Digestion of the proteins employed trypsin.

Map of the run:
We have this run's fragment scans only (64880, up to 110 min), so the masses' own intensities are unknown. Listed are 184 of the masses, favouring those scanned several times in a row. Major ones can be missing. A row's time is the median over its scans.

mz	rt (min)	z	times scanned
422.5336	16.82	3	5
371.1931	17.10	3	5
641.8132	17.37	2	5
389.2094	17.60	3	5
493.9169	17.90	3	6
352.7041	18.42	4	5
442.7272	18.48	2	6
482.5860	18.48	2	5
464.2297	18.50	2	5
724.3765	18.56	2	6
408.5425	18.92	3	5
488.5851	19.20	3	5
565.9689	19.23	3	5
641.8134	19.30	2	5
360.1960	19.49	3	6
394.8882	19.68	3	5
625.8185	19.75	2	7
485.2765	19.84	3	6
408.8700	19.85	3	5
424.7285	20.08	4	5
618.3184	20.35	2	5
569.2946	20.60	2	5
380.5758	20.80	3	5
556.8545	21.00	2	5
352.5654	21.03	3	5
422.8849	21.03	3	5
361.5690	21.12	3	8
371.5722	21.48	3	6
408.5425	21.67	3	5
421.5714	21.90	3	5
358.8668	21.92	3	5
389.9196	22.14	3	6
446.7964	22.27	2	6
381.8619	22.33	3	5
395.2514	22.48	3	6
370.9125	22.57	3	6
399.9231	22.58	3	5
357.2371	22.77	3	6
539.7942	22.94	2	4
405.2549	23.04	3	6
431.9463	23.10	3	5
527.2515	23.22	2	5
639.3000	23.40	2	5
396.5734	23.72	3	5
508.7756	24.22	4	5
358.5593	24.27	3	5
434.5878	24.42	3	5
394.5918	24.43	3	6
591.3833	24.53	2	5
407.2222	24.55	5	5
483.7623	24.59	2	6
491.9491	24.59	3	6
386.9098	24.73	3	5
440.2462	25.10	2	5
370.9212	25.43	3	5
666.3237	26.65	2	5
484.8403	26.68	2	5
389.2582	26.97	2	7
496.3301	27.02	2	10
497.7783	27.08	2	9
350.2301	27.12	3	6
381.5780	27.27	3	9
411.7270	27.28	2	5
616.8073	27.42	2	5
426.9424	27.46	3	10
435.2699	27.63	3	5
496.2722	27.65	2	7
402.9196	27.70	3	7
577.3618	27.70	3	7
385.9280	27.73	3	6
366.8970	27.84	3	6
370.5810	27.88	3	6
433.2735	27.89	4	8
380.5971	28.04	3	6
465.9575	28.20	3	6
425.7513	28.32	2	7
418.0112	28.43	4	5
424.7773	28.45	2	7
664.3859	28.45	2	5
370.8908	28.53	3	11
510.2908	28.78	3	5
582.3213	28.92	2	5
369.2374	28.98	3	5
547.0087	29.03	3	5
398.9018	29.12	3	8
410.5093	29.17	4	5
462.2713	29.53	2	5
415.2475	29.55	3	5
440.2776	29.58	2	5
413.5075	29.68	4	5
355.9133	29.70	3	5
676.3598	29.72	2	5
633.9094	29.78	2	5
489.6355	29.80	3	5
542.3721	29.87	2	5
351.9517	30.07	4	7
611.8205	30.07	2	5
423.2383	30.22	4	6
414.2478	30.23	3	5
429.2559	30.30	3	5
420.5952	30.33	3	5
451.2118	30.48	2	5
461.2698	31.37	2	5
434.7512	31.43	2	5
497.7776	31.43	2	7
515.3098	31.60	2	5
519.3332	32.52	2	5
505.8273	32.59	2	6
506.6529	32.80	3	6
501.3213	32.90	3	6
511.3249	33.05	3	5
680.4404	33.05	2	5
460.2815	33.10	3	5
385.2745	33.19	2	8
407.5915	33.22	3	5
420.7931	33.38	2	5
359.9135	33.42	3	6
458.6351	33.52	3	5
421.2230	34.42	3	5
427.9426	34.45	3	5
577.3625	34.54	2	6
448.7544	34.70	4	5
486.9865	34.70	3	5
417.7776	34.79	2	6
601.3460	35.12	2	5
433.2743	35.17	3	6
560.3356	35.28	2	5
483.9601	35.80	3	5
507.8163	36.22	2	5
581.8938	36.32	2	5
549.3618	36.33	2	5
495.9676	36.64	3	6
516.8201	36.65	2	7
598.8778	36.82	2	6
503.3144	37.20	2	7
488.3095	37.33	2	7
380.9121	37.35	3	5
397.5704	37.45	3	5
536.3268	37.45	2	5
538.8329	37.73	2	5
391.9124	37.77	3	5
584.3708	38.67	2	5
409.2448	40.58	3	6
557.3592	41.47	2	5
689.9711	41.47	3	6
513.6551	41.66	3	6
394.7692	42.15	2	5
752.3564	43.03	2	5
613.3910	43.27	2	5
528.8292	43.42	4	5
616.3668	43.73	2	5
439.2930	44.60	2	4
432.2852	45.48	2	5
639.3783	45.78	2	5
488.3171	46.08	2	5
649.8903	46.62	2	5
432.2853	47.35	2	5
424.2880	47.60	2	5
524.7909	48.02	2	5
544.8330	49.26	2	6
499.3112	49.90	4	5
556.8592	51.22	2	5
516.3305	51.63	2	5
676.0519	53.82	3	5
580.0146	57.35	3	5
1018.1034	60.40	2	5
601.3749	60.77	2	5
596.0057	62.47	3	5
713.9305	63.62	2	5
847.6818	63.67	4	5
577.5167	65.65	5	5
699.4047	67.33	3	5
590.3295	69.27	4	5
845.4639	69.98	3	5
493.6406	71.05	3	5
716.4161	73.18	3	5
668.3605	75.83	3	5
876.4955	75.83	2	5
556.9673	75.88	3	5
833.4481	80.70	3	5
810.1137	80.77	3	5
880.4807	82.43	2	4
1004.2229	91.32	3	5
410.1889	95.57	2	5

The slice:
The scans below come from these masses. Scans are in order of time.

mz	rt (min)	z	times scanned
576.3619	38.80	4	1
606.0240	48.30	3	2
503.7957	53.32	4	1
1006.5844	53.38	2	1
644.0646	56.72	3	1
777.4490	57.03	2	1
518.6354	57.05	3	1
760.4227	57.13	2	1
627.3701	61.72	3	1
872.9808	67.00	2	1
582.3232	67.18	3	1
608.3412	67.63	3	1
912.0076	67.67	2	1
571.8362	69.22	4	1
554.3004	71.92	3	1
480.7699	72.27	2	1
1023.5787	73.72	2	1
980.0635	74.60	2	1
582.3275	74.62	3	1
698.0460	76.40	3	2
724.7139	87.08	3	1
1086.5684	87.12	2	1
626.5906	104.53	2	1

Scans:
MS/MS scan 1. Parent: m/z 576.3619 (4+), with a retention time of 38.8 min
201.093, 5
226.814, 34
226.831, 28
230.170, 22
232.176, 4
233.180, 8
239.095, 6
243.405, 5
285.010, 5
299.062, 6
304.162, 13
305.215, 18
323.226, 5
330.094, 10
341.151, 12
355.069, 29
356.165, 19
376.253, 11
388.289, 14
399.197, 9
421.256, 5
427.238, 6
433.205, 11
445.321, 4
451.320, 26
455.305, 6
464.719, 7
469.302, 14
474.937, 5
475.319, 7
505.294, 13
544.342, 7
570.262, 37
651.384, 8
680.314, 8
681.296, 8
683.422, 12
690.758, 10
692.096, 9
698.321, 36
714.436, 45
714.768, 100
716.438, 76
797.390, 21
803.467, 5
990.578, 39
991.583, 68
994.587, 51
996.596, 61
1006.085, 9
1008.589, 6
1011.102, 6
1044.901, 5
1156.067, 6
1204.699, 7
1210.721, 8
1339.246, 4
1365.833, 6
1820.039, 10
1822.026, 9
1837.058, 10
Best match: (tmtpro)-AEK(tmtpro)PQEQK(tmtpro)K(tmtpro) (confidence 50%); or something else (confidence 50%)
Peak annotations:
305.22,whole tag
376.25,b1
451.32,y1
469.30,b3^2
505.29,b2
683.42,y6^2
1365.83,y6

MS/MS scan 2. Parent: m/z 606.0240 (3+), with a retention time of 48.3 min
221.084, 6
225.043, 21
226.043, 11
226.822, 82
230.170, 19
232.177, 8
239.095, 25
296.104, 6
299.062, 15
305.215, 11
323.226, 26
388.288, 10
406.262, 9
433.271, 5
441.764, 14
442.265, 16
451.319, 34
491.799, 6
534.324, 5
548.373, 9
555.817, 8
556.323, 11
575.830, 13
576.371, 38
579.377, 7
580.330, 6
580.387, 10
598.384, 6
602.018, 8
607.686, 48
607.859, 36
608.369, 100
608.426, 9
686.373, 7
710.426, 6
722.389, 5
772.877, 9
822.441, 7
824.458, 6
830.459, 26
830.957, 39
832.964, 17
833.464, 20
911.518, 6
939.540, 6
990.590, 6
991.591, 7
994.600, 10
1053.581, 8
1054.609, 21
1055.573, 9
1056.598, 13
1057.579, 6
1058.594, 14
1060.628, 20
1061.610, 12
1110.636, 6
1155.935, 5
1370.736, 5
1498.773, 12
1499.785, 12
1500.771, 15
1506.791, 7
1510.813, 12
Best match: no peptide assigned

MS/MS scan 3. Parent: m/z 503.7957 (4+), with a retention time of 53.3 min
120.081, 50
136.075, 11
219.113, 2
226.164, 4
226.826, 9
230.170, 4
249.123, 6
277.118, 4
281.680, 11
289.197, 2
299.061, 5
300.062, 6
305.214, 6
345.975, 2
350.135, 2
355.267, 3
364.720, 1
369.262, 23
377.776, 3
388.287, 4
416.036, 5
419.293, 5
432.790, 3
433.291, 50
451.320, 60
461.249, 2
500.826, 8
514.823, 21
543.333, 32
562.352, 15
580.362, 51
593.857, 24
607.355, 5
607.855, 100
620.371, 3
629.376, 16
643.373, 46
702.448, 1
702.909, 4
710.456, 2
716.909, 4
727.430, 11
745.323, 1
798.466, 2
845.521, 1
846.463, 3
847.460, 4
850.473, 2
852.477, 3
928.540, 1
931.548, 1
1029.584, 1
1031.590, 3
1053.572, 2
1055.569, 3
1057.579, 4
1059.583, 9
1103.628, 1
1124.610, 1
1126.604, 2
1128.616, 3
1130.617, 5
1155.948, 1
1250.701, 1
Best match: (tmtpro)-K(tmtpro)QYGEAFEK(tmtpro) (confidence 99%)
Peak annotations:
120.08,immonium F
136.08,immonium Y
219.11,internal AF
226.16,y1^2
249.12,internal FE-CO
277.12,internal FE
281.68,y2-H2O^2
305.21,whole tag
350.14,internal YGE
369.26,b1^2
433.29,b2^2
451.32,y1
514.82,b3^2
543.33,b4^2
562.35,y2-H2O
580.36,y2
607.86,b5^2
643.37,b6^2
716.91,b7^2
727.43,y3
798.47,y4

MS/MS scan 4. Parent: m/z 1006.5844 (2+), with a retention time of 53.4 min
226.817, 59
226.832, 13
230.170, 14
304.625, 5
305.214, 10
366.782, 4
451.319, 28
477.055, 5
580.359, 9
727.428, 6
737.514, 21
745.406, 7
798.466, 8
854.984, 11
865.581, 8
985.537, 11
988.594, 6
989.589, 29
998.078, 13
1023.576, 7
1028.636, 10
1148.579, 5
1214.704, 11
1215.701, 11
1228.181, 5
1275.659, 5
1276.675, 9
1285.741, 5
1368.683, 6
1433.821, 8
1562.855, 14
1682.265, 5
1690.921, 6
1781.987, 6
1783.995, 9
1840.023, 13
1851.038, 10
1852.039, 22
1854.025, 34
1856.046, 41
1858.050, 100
The same neutral mass as scan 3, in a different charge state and at about the same time. Recurring here: scan 3's y1, y2, y3 and y4.
Best match: (tmtpro)-K(tmtpro)QYGEAFEK(tmtpro) (confidence 99%)
Peak annotations:
305.21,whole tag
451.32,y1
580.36,y2
727.43,y3
737.51,b1
798.47,y4
865.58,b2
998.08,p-NH3^2
1028.64,b3
1214.70,b5
1215.70,b5 M+1
1275.66,y8
1285.74,b6

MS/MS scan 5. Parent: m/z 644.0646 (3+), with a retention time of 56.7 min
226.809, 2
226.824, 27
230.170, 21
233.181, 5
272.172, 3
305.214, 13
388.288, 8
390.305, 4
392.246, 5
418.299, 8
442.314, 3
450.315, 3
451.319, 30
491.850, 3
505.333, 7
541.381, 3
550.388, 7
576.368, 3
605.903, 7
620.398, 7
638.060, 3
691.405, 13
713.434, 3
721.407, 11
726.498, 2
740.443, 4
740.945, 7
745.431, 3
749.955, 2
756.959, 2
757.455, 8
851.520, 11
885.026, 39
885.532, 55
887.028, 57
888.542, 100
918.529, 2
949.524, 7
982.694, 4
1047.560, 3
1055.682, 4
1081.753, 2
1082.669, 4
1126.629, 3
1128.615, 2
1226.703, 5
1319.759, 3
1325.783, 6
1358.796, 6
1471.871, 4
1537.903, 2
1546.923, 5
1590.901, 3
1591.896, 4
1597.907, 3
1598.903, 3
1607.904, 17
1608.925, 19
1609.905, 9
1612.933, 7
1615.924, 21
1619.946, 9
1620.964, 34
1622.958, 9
Best match: (tmtpro)-SLADNLEK(tmtpro)K(tmtpro) (confidence 90%)
Peak annotations:
305.21,whole tag
392.25,b1
442.31,y2^2
451.32,y1
505.33,b2
576.37,b3
620.40,y5^2
638.06,p-H2O^3
691.41,b4
713.43,y7^2
740.44,b8^2
918.53,b6
1047.56,b7

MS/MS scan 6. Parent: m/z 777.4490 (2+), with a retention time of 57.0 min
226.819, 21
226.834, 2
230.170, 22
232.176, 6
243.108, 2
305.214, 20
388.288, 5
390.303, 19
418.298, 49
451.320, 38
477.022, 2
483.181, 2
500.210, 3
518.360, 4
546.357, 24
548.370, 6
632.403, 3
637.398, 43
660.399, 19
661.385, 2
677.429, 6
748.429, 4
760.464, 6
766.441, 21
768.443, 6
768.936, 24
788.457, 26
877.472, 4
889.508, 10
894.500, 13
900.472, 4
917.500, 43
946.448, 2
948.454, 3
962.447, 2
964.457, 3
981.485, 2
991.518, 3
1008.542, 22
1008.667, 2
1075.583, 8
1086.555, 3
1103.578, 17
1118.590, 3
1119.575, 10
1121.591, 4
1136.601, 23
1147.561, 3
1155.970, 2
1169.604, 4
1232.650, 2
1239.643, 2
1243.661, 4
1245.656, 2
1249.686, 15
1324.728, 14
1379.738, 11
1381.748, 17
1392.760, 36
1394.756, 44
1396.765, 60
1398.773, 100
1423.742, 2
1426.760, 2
Best match: (tmtpro)-LQNQEWK(tmtpro) (confidence 99%)
Peak annotations:
243.11,internal QN
305.21,whole tag
390.30,a1
418.30,b1
451.32,y1
500.21,internal QNQE
518.36,a2
546.36,b2
632.40,a3
637.40,y2
660.40,b3
748.43,y3-H2O
760.46,a4
766.44,y3
768.44,p-H2O^2
768.94,p-NH3^2
788.46,b4
877.47,y4-NH3
889.51,a5
894.50,y4
900.47,b5-NH3
917.50,b5
991.52,y5-NH3
1008.54,y5
1075.58,a6
1086.56,b6-NH3
1103.58,b6
1118.59,y6-H2O
1119.58,y6-NH3
1136.60,y6

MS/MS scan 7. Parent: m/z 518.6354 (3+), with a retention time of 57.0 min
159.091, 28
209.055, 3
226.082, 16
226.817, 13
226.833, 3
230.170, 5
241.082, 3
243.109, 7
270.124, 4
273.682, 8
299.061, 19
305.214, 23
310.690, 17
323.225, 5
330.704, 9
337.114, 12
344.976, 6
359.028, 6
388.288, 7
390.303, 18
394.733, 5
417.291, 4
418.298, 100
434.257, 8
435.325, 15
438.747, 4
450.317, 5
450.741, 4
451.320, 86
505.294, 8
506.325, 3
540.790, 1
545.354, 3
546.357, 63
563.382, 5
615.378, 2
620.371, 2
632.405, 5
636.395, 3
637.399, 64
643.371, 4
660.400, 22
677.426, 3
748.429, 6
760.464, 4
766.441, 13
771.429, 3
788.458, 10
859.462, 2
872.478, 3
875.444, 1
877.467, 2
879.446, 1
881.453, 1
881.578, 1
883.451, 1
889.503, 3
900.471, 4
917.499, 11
The same neutral mass as scan 6, in a different charge state and at about the same time. Recurring here: scan 6's b1, b2, b3, b4, b5, y1, y2 and y3.
Best match: (tmtpro)-LQNQEWK(tmtpro) (confidence 99%)
Peak annotations:
159.09,immonium W
243.11,internal QN
305.21,whole tag
310.69,y2-NH3^2
390.30,a1
418.30,b1
438.75,y4-H2O^2
451.32,y1
546.36,b2
620.37,y2-NH3
632.41,a3
637.40,y2
643.37,b3-NH3
660.40,b3
748.43,y3-H2O
760.46,a4
766.44,y3
771.43,b4-NH3
788.46,b4
877.47,y4-NH3
889.50,a5
900.47,b5-NH3
917.50,b5

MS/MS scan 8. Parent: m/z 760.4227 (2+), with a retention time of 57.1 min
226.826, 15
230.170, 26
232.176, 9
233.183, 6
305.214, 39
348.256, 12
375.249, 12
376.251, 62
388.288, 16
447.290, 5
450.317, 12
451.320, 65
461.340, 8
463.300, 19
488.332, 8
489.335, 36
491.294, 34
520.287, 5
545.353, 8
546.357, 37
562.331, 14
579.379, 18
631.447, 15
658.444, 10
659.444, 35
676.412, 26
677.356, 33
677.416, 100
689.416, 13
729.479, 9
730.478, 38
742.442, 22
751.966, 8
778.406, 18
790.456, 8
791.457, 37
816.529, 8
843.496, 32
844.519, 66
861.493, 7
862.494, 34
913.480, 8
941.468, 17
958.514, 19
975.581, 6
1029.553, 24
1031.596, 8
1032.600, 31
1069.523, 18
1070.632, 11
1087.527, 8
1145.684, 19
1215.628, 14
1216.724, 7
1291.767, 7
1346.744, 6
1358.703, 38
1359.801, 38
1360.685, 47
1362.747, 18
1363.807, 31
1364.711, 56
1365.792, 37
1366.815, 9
Best match: (tmtpro)-WADTYQK(tmtpro) (confidence 99%)
Peak annotations:
305.21,whole tag
451.32,y1
463.30,a1
491.29,b1
562.33,b2
579.38,y2
677.36,b3
742.44,y3
778.41,b4
843.50,y4
913.48,a5
941.47,b5
958.51,y5
1029.55,y6
1069.52,b6
Probable second peptide in the scan: (tmtpro)-AIGIANPEK(tmtpro) (2+, m/z 760.97): b2 489.34, b3 546.36, b4 659.44, y3 677.42, b5 730.48, y4 791.46, b6 844.52, y5 862.49, y6 975.58, y7 1032.60, y8 1145.68

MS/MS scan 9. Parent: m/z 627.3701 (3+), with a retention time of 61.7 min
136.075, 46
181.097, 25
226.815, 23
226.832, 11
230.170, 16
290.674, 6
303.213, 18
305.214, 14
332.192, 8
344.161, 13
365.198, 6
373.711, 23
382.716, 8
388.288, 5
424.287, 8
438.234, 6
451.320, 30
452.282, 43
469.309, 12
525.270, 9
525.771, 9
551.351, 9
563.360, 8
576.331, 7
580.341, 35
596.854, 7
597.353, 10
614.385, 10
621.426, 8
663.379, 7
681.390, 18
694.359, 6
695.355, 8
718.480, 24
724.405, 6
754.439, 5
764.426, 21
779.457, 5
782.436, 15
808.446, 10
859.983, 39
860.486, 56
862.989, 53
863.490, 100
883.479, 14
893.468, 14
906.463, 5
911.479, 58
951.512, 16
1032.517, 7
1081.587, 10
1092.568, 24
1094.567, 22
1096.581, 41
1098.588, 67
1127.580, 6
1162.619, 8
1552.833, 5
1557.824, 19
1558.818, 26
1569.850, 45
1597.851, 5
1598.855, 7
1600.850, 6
Best match: (tmtpro)-EAAMRGEIPGLK(tmtpro) (confidence 99%)
Peak annotations:
305.21,whole tag
451.32,y1
525.27,b7^2
525.77,b7^2 M+1
576.33,b3
621.43,y3
718.48,y4
1032.52,b7-NH3
1162.62,b8

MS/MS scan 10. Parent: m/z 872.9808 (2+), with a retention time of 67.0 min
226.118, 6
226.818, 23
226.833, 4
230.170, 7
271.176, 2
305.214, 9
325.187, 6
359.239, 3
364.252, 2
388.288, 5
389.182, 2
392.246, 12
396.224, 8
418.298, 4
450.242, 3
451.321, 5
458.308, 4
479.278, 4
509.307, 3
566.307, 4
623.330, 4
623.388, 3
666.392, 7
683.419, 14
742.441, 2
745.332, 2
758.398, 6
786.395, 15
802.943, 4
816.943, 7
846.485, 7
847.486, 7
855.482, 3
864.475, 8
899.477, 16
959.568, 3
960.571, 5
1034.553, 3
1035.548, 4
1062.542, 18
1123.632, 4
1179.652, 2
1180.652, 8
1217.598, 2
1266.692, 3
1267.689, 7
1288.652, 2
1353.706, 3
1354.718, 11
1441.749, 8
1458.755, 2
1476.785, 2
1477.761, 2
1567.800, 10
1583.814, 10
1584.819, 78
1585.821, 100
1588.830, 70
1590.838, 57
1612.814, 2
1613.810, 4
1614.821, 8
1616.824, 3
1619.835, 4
Best match: (tmtpro)-SSSGYLYPQVALR (confidence 99%)
Peak annotations:
271.18,y2-NH3
305.21,whole tag
359.24,y3
364.25,a1
392.25,b1
458.31,y4
479.28,b2
566.31,b3
623.33,b4
666.39,y6-NH3
683.42,y6
758.40,a5
786.40,b5
846.49,y7
847.49,y7 M+1
864.48,p-NH3^2
899.48,b6
959.57,y8
1034.55,a7
1062.54,b7
1179.65,y10
1266.69,y11
1353.71,y12

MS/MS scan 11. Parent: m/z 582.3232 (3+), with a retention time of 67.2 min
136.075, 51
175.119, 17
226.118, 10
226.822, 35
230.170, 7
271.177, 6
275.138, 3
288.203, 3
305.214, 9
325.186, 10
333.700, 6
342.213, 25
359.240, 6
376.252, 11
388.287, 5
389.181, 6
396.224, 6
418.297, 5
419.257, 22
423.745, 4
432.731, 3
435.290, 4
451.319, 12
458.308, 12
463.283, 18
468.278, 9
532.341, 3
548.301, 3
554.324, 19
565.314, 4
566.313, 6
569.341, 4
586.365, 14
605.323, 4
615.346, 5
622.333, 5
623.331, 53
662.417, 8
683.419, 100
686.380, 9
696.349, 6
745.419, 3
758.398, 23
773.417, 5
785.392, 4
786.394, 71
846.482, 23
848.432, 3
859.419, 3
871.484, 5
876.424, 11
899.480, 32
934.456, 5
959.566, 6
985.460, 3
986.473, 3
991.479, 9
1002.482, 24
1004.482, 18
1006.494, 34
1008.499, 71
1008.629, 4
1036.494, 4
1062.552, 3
Same neutral mass as scan 10, at another charge and at about the same time. Shared peaks include that scan's b4, b5, b6, y3, y4, y6, y7 and y8.
Best match: (tmtpro)-SSSGYLYPQVALR (confidence 99%)
Peak annotations:
136.08,immonium Y
175.12,y1
226.12,internal PQ
271.18,y2-NH3
288.20,y2
305.21,whole tag
325.19,internal PQV
333.70,y6-NH3^2
342.21,y6^2
359.24,y3
389.18,internal YPQ
396.22,internal PQVA
423.75,y7^2
458.31,y4
548.30,b3-H2O
566.31,b3
569.34,y5-NH3
586.37,y5
605.32,b4-H2O
623.33,b4
683.42,y6
758.40,a5
786.39,b5
846.48,y7
871.48,a6
899.48,b6
959.57,y8

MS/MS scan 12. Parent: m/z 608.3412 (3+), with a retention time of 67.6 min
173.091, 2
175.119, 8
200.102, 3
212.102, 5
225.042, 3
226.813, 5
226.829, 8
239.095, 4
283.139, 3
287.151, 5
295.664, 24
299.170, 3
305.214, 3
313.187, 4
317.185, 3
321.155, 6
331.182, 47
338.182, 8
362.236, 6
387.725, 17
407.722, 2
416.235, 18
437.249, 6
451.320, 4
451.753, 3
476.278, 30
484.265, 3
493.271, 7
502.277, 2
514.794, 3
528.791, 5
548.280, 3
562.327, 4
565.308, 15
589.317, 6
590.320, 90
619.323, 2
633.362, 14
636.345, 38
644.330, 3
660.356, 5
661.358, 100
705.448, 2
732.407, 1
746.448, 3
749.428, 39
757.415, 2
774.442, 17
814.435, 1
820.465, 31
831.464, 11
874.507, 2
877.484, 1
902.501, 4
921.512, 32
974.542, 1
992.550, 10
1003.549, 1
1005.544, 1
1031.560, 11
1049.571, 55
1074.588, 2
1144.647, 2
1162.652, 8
Best match: (tmtpro)-GNNALGATALAQVYR (confidence 99%)
Peak annotations:
173.09,internal AT
175.12,y1
200.10,internal AQ
299.17,internal NAL
305.21,whole tag
313.19,internal LAQ
321.16,y2-NH3
338.18,y2
362.24,b1
437.25,y3
476.28,b2
548.28,y4-NH3
562.33,a3
565.31,y4
590.32,b3
619.32,y5-NH3
633.36,a4
636.35,y5
644.33,b4-NH3
661.36,b4
732.41,y6-NH3
746.45,a5
749.43,y6
757.42,b5-NH3
774.44,b5
814.44,b6-NH3
820.47,y7
831.46,b6
874.51,a7
902.50,b7
921.51,y8
974.54,y9-H2O
992.55,y9
1003.55,b8
1031.56,y10-H2O
1049.57,y10
1074.59,b9
1144.65,y11-H2O
1162.65,y11

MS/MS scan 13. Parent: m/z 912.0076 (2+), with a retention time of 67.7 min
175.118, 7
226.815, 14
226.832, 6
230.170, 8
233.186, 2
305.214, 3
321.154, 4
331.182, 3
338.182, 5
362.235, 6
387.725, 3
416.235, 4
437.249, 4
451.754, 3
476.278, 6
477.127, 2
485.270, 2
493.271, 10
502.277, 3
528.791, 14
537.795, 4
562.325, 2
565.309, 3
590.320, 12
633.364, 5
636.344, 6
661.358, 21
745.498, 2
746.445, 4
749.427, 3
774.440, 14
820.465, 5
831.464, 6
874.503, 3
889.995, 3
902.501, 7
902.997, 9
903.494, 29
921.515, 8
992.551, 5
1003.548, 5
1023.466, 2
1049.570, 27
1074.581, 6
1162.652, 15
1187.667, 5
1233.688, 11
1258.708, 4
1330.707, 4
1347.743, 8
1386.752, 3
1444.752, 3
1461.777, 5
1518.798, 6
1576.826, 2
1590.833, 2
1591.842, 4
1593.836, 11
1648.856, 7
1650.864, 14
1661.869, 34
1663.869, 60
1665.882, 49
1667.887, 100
Same neutral mass as scan 12, in a different charge state and at about the same time. Recurring here: scan 12's y4, y5, y6, y7, y8, y9, y10 and y11.
Best match: (tmtpro)-GNNALGATALAQVYR (confidence 99%)
Peak annotations:
175.12,y1
305.21,whole tag
321.15,y2-NH3
338.18,y2
362.24,b1
437.25,y3
476.28,b2
562.33,a3
565.31,y4
590.32,b3
633.36,a4
636.34,y5
661.36,b4
746.45,a5
749.43,y6
774.44,b5
820.47,y7
831.46,b6
874.50,a7
902.50,b7
903.00,p-H2O^2
903.49,p-NH3^2
921.52,y8
992.55,y9
1003.55,b8
1049.57,y10
1074.58,b9
1162.65,y11
1187.67,b10
1233.69,y12
1258.71,b11
1330.71,y13-NH3
1347.74,y13
1386.75,b12
1444.75,y14-NH3
1461.78,y14

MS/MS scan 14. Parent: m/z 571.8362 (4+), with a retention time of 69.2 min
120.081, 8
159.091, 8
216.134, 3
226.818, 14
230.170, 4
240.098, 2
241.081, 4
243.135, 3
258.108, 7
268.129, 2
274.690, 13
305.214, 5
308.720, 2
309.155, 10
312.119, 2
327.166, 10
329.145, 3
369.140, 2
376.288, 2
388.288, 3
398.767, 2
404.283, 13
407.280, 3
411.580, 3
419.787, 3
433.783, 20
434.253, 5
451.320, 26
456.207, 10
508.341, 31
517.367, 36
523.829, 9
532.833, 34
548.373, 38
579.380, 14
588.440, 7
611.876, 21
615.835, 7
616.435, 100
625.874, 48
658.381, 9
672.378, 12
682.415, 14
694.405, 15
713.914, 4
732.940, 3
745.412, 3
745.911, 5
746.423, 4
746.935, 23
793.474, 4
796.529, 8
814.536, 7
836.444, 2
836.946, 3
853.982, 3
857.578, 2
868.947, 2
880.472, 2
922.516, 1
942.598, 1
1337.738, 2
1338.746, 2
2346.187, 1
Best match: unknown

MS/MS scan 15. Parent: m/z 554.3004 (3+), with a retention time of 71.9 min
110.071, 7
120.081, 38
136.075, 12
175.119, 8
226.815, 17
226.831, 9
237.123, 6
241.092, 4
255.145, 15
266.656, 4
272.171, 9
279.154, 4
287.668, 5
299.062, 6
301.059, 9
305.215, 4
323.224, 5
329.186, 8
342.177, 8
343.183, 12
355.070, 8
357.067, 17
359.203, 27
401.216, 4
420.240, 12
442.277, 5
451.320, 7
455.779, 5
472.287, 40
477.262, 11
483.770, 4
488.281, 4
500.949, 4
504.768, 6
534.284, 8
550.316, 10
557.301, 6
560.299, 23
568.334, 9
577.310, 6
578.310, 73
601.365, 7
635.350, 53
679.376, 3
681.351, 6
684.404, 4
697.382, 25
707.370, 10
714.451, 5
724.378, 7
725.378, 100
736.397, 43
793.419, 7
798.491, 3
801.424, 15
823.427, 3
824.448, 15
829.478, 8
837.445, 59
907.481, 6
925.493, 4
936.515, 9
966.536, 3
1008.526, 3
Best match: (tmtpro)-N(deam)GTFVTTYLSPR (confidence 99%)
Peak annotations:
120.08,immonium F
136.08,immonium Y
175.12,y1
255.15,y2-NH3
272.17,y2
305.22,whole tag
342.18,y3-NH3
359.20,y3
420.24,b1
472.29,y4
477.26,b2
550.32,a3
560.30,b3-H2O
578.31,b3
635.35,y5
697.38,a4
707.37,b4-H2O
725.38,b4
736.40,y6
824.45,b5
837.45,y7
907.48,b6-H2O
925.49,b6
936.52,y8
1008.53,b7-H2O

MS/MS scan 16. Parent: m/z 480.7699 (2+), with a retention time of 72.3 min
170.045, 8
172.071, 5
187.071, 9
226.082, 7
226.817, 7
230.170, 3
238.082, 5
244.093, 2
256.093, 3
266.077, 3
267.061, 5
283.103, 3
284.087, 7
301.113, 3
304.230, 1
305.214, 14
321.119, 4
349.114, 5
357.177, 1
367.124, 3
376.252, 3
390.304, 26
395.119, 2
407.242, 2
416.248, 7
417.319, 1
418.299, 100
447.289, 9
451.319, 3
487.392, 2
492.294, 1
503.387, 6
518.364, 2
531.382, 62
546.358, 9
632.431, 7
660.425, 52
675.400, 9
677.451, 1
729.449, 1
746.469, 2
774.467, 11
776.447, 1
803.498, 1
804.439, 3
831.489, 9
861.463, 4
Best match: not identified

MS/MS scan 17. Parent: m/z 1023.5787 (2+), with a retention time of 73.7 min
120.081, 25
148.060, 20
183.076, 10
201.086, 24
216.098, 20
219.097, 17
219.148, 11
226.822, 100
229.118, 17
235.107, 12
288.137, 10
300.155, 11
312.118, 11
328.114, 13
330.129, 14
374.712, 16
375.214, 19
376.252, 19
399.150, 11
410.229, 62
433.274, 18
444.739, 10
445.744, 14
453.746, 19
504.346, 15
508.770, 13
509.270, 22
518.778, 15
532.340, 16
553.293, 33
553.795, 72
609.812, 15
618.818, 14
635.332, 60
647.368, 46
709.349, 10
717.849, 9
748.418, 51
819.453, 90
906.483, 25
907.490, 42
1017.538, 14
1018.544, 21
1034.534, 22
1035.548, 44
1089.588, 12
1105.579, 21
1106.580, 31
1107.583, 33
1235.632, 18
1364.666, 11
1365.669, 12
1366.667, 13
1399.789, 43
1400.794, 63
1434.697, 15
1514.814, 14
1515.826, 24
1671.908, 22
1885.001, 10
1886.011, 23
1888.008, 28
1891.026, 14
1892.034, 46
Best match: (tmtpro)-AGVN(deam)GGSGIALTGSPITLR (confidence 90%)
Peak annotations:
376.25,b1
433.27,b2
504.35,a3
532.34,b3
647.37,b4
1018.54,b9
1089.59,b10
1399.79,y15
1400.79,y15 M+1
1514.81,y16
1515.83,y16 M+1

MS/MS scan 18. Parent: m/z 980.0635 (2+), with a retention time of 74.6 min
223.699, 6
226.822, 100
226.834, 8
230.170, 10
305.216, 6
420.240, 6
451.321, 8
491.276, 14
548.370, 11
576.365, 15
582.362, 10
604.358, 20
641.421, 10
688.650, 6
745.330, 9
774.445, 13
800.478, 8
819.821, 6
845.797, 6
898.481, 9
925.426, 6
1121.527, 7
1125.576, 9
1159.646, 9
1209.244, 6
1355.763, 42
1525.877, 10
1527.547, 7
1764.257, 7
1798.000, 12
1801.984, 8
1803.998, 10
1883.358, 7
Best match: unidentified

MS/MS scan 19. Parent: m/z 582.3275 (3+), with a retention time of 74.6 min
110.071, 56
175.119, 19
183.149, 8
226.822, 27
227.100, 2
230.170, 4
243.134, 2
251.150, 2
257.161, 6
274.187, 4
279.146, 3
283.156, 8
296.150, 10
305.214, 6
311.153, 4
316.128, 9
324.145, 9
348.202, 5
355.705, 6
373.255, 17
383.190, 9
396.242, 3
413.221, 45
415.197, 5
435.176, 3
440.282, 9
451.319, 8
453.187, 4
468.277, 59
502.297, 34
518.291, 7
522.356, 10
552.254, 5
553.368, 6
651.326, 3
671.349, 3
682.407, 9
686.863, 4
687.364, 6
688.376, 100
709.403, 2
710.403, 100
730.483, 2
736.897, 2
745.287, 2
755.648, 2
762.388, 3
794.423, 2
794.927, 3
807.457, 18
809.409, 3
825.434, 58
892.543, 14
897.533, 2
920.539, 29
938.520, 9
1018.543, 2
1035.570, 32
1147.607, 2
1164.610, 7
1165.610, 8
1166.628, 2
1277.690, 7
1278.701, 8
Best match: (tmtpro)-YIEPIHWEVVR (confidence 99%)
Peak annotations:
110.07,immonium H
175.12,y1
227.10,internal EP
243.13,internal IE
251.15,internal IH
257.16,y2-NH3
274.19,y2
296.15,internal HW-CO
305.21,whole tag
316.13,internal WE
324.15,internal HW
348.20,internal PIH
373.26,y3
413.22,y6^2
415.20,internal WEV
435.18,internal HWE-H2O
440.28,a1
453.19,internal HWE
468.28,b1
502.30,y4
518.29,y8^2
552.25,internal HWEV
553.37,a2
671.35,y5-NH3
682.41,a3
686.86,b8^2
687.36,b8^2 M+1
688.38,y5
710.40,b3
762.39,internal PIHWEV
807.46,b4
825.43,y6
892.54,a5
920.54,b5
938.52,y7
1018.54,y8-NH3
1035.57,y8
1164.61,y9
1165.61,y9 M+1
1277.69,y10
1278.70,y10 M+1

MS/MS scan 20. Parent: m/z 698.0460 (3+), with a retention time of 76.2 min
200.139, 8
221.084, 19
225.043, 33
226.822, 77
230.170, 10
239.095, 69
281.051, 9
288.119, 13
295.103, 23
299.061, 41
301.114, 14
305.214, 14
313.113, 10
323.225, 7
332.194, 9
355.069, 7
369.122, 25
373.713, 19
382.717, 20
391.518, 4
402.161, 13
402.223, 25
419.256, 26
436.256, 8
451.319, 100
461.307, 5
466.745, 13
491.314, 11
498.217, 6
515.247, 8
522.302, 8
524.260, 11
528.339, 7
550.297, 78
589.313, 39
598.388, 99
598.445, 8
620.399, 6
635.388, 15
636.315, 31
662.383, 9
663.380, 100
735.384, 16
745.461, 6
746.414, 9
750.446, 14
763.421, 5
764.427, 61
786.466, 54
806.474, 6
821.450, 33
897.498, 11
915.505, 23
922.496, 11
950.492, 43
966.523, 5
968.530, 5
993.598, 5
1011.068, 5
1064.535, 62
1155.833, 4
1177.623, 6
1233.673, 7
Best match: (tmtpro)-NMLTGQ(deam)NLESTFK(tmtpro) (confidence 95%)
Peak annotations:
288.12,internal TGQ(deam)
301.11,internal GQ(deam)N
305.21,whole tag
402.16,internal TGQ(deam)N
419.26,b1
451.32,y1
522.30,a2
550.30,b2
598.39,y2
635.39,a3
663.38,b3
746.41,b4-H2O
764.43,b4
786.47,y4
821.45,b5
897.50,y5-H2O
915.51,y5
922.50,a6
950.49,b6
1064.54,b7
1177.62,b8

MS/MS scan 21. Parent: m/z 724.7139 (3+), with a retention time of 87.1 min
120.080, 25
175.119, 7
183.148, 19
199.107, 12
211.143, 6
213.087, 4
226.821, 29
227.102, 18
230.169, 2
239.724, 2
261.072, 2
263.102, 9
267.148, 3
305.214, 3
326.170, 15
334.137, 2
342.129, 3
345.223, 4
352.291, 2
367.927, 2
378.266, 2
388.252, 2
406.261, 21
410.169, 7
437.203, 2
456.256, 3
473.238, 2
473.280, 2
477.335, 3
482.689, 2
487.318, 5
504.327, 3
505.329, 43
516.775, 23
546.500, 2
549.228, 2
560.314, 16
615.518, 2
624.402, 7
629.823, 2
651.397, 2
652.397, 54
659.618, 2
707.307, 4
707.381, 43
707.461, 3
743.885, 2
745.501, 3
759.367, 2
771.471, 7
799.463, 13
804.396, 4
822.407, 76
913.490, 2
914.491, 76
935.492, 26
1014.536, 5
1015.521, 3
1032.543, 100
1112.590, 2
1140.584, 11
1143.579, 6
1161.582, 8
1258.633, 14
Best match: (tmtpro)-TVFFDPEPIDFSQAVR (confidence 99%)
Peak annotations:
120.08,immonium F
175.12,y1
183.15,internal PI-CO
199.11,internal PE-CO
211.14,internal PI
213.09,internal DP
227.10,internal PE
263.10,internal FD
305.21,whole tag
326.17,internal PID
342.13,internal DPE
345.22,y3
378.27,a1
406.26,b1
410.17,internal FFD
456.26,y4-NH3
473.24,internal PIDF
473.28,y4
477.34,a2
487.32,b2-H2O
505.33,b2
516.78,y9^2
560.31,y5
624.40,a3
629.82,y11^2
652.40,b3
707.38,y6
771.47,a4
799.46,b4
804.40,y7-H2O
822.41,y7
914.49,b5
935.49,y8
1014.54,y9-H2O
1015.52,y9-NH3
1032.54,y9
1112.59,a7
1140.58,b7
1143.58,y10-H2O
1161.58,y10
1258.63,y11

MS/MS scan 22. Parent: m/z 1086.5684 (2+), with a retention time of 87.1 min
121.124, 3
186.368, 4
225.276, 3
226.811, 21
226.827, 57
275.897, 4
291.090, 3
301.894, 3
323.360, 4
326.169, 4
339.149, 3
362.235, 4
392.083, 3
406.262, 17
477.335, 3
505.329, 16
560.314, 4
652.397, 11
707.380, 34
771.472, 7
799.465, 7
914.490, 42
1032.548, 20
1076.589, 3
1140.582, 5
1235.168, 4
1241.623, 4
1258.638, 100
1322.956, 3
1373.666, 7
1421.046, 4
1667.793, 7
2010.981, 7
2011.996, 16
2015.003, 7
Same neutral mass as scan 21, in a different charge state and at about the same time. Recurring here: that scan's b3, b4, b5, b7, y5, y6, y9 and y11.
Best match: (tmtpro)-TVFFDPEPIDFSQAVR (confidence 99%)
Peak annotations:
326.17,internal PID
406.26,b1
477.34,a2
505.33,b2
560.31,y5
652.40,b3
707.38,y6
771.47,a4
799.47,b4
914.49,b5
1032.55,y9
1140.58,b7
1241.62,y11-NH3
1258.64,y11
1373.67,y12
1667.79,y14

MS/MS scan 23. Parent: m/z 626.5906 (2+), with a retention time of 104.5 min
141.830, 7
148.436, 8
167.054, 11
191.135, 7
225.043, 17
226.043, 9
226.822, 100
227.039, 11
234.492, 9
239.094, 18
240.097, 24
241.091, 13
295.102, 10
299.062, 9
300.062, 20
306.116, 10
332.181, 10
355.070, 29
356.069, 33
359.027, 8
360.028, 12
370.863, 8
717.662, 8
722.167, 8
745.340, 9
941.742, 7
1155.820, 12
Best match: none found

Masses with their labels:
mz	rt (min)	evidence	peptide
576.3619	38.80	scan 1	(tmtpro)-AEK(tmtpro)PQEQK(tmtpro)K(tmtpro) (only a guess)
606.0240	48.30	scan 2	unlabelled
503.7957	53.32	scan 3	(tmtpro)-K(tmtpro)QYGEAFEK(tmtpro)
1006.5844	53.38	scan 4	(tmtpro)-K(tmtpro)QYGEAFEK(tmtpro)
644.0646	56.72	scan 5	(tmtpro)-SLADNLEK(tmtpro)K(tmtpro)
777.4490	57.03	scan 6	(tmtpro)-LQNQEWK(tmtpro)
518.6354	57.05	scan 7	(tmtpro)-LQNQEWK(tmtpro)
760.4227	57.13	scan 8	(tmtpro)-WADTYQK(tmtpro)
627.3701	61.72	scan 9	(tmtpro)-EAAMRGEIPGLK(tmtpro)
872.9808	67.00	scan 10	(tmtpro)-SSSGYLYPQVALR
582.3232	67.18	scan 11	(tmtpro)-SSSGYLYPQVALR
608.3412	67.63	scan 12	(tmtpro)-GNNALGATALAQVYR
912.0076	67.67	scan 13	(tmtpro)-GNNALGATALAQVYR
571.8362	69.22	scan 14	unlabelled
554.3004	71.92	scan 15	(tmtpro)-N(deam)GTFVTTYLSPR
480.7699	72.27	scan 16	unlabelled
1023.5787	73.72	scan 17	(tmtpro)-AGVN(deam)GGSGIALTGSPITLR
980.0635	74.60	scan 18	unlabelled
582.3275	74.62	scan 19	(tmtpro)-YIEPIHWEVVR
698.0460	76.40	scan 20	(tmtpro)-NMLTGQ(deam)NLESTFK(tmtpro)
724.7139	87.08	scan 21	(tmtpro)-TVFFDPEPIDFSQAVR
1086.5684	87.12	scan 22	(tmtpro)-TVFFDPEPIDFSQAVR
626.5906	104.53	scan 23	unlabelled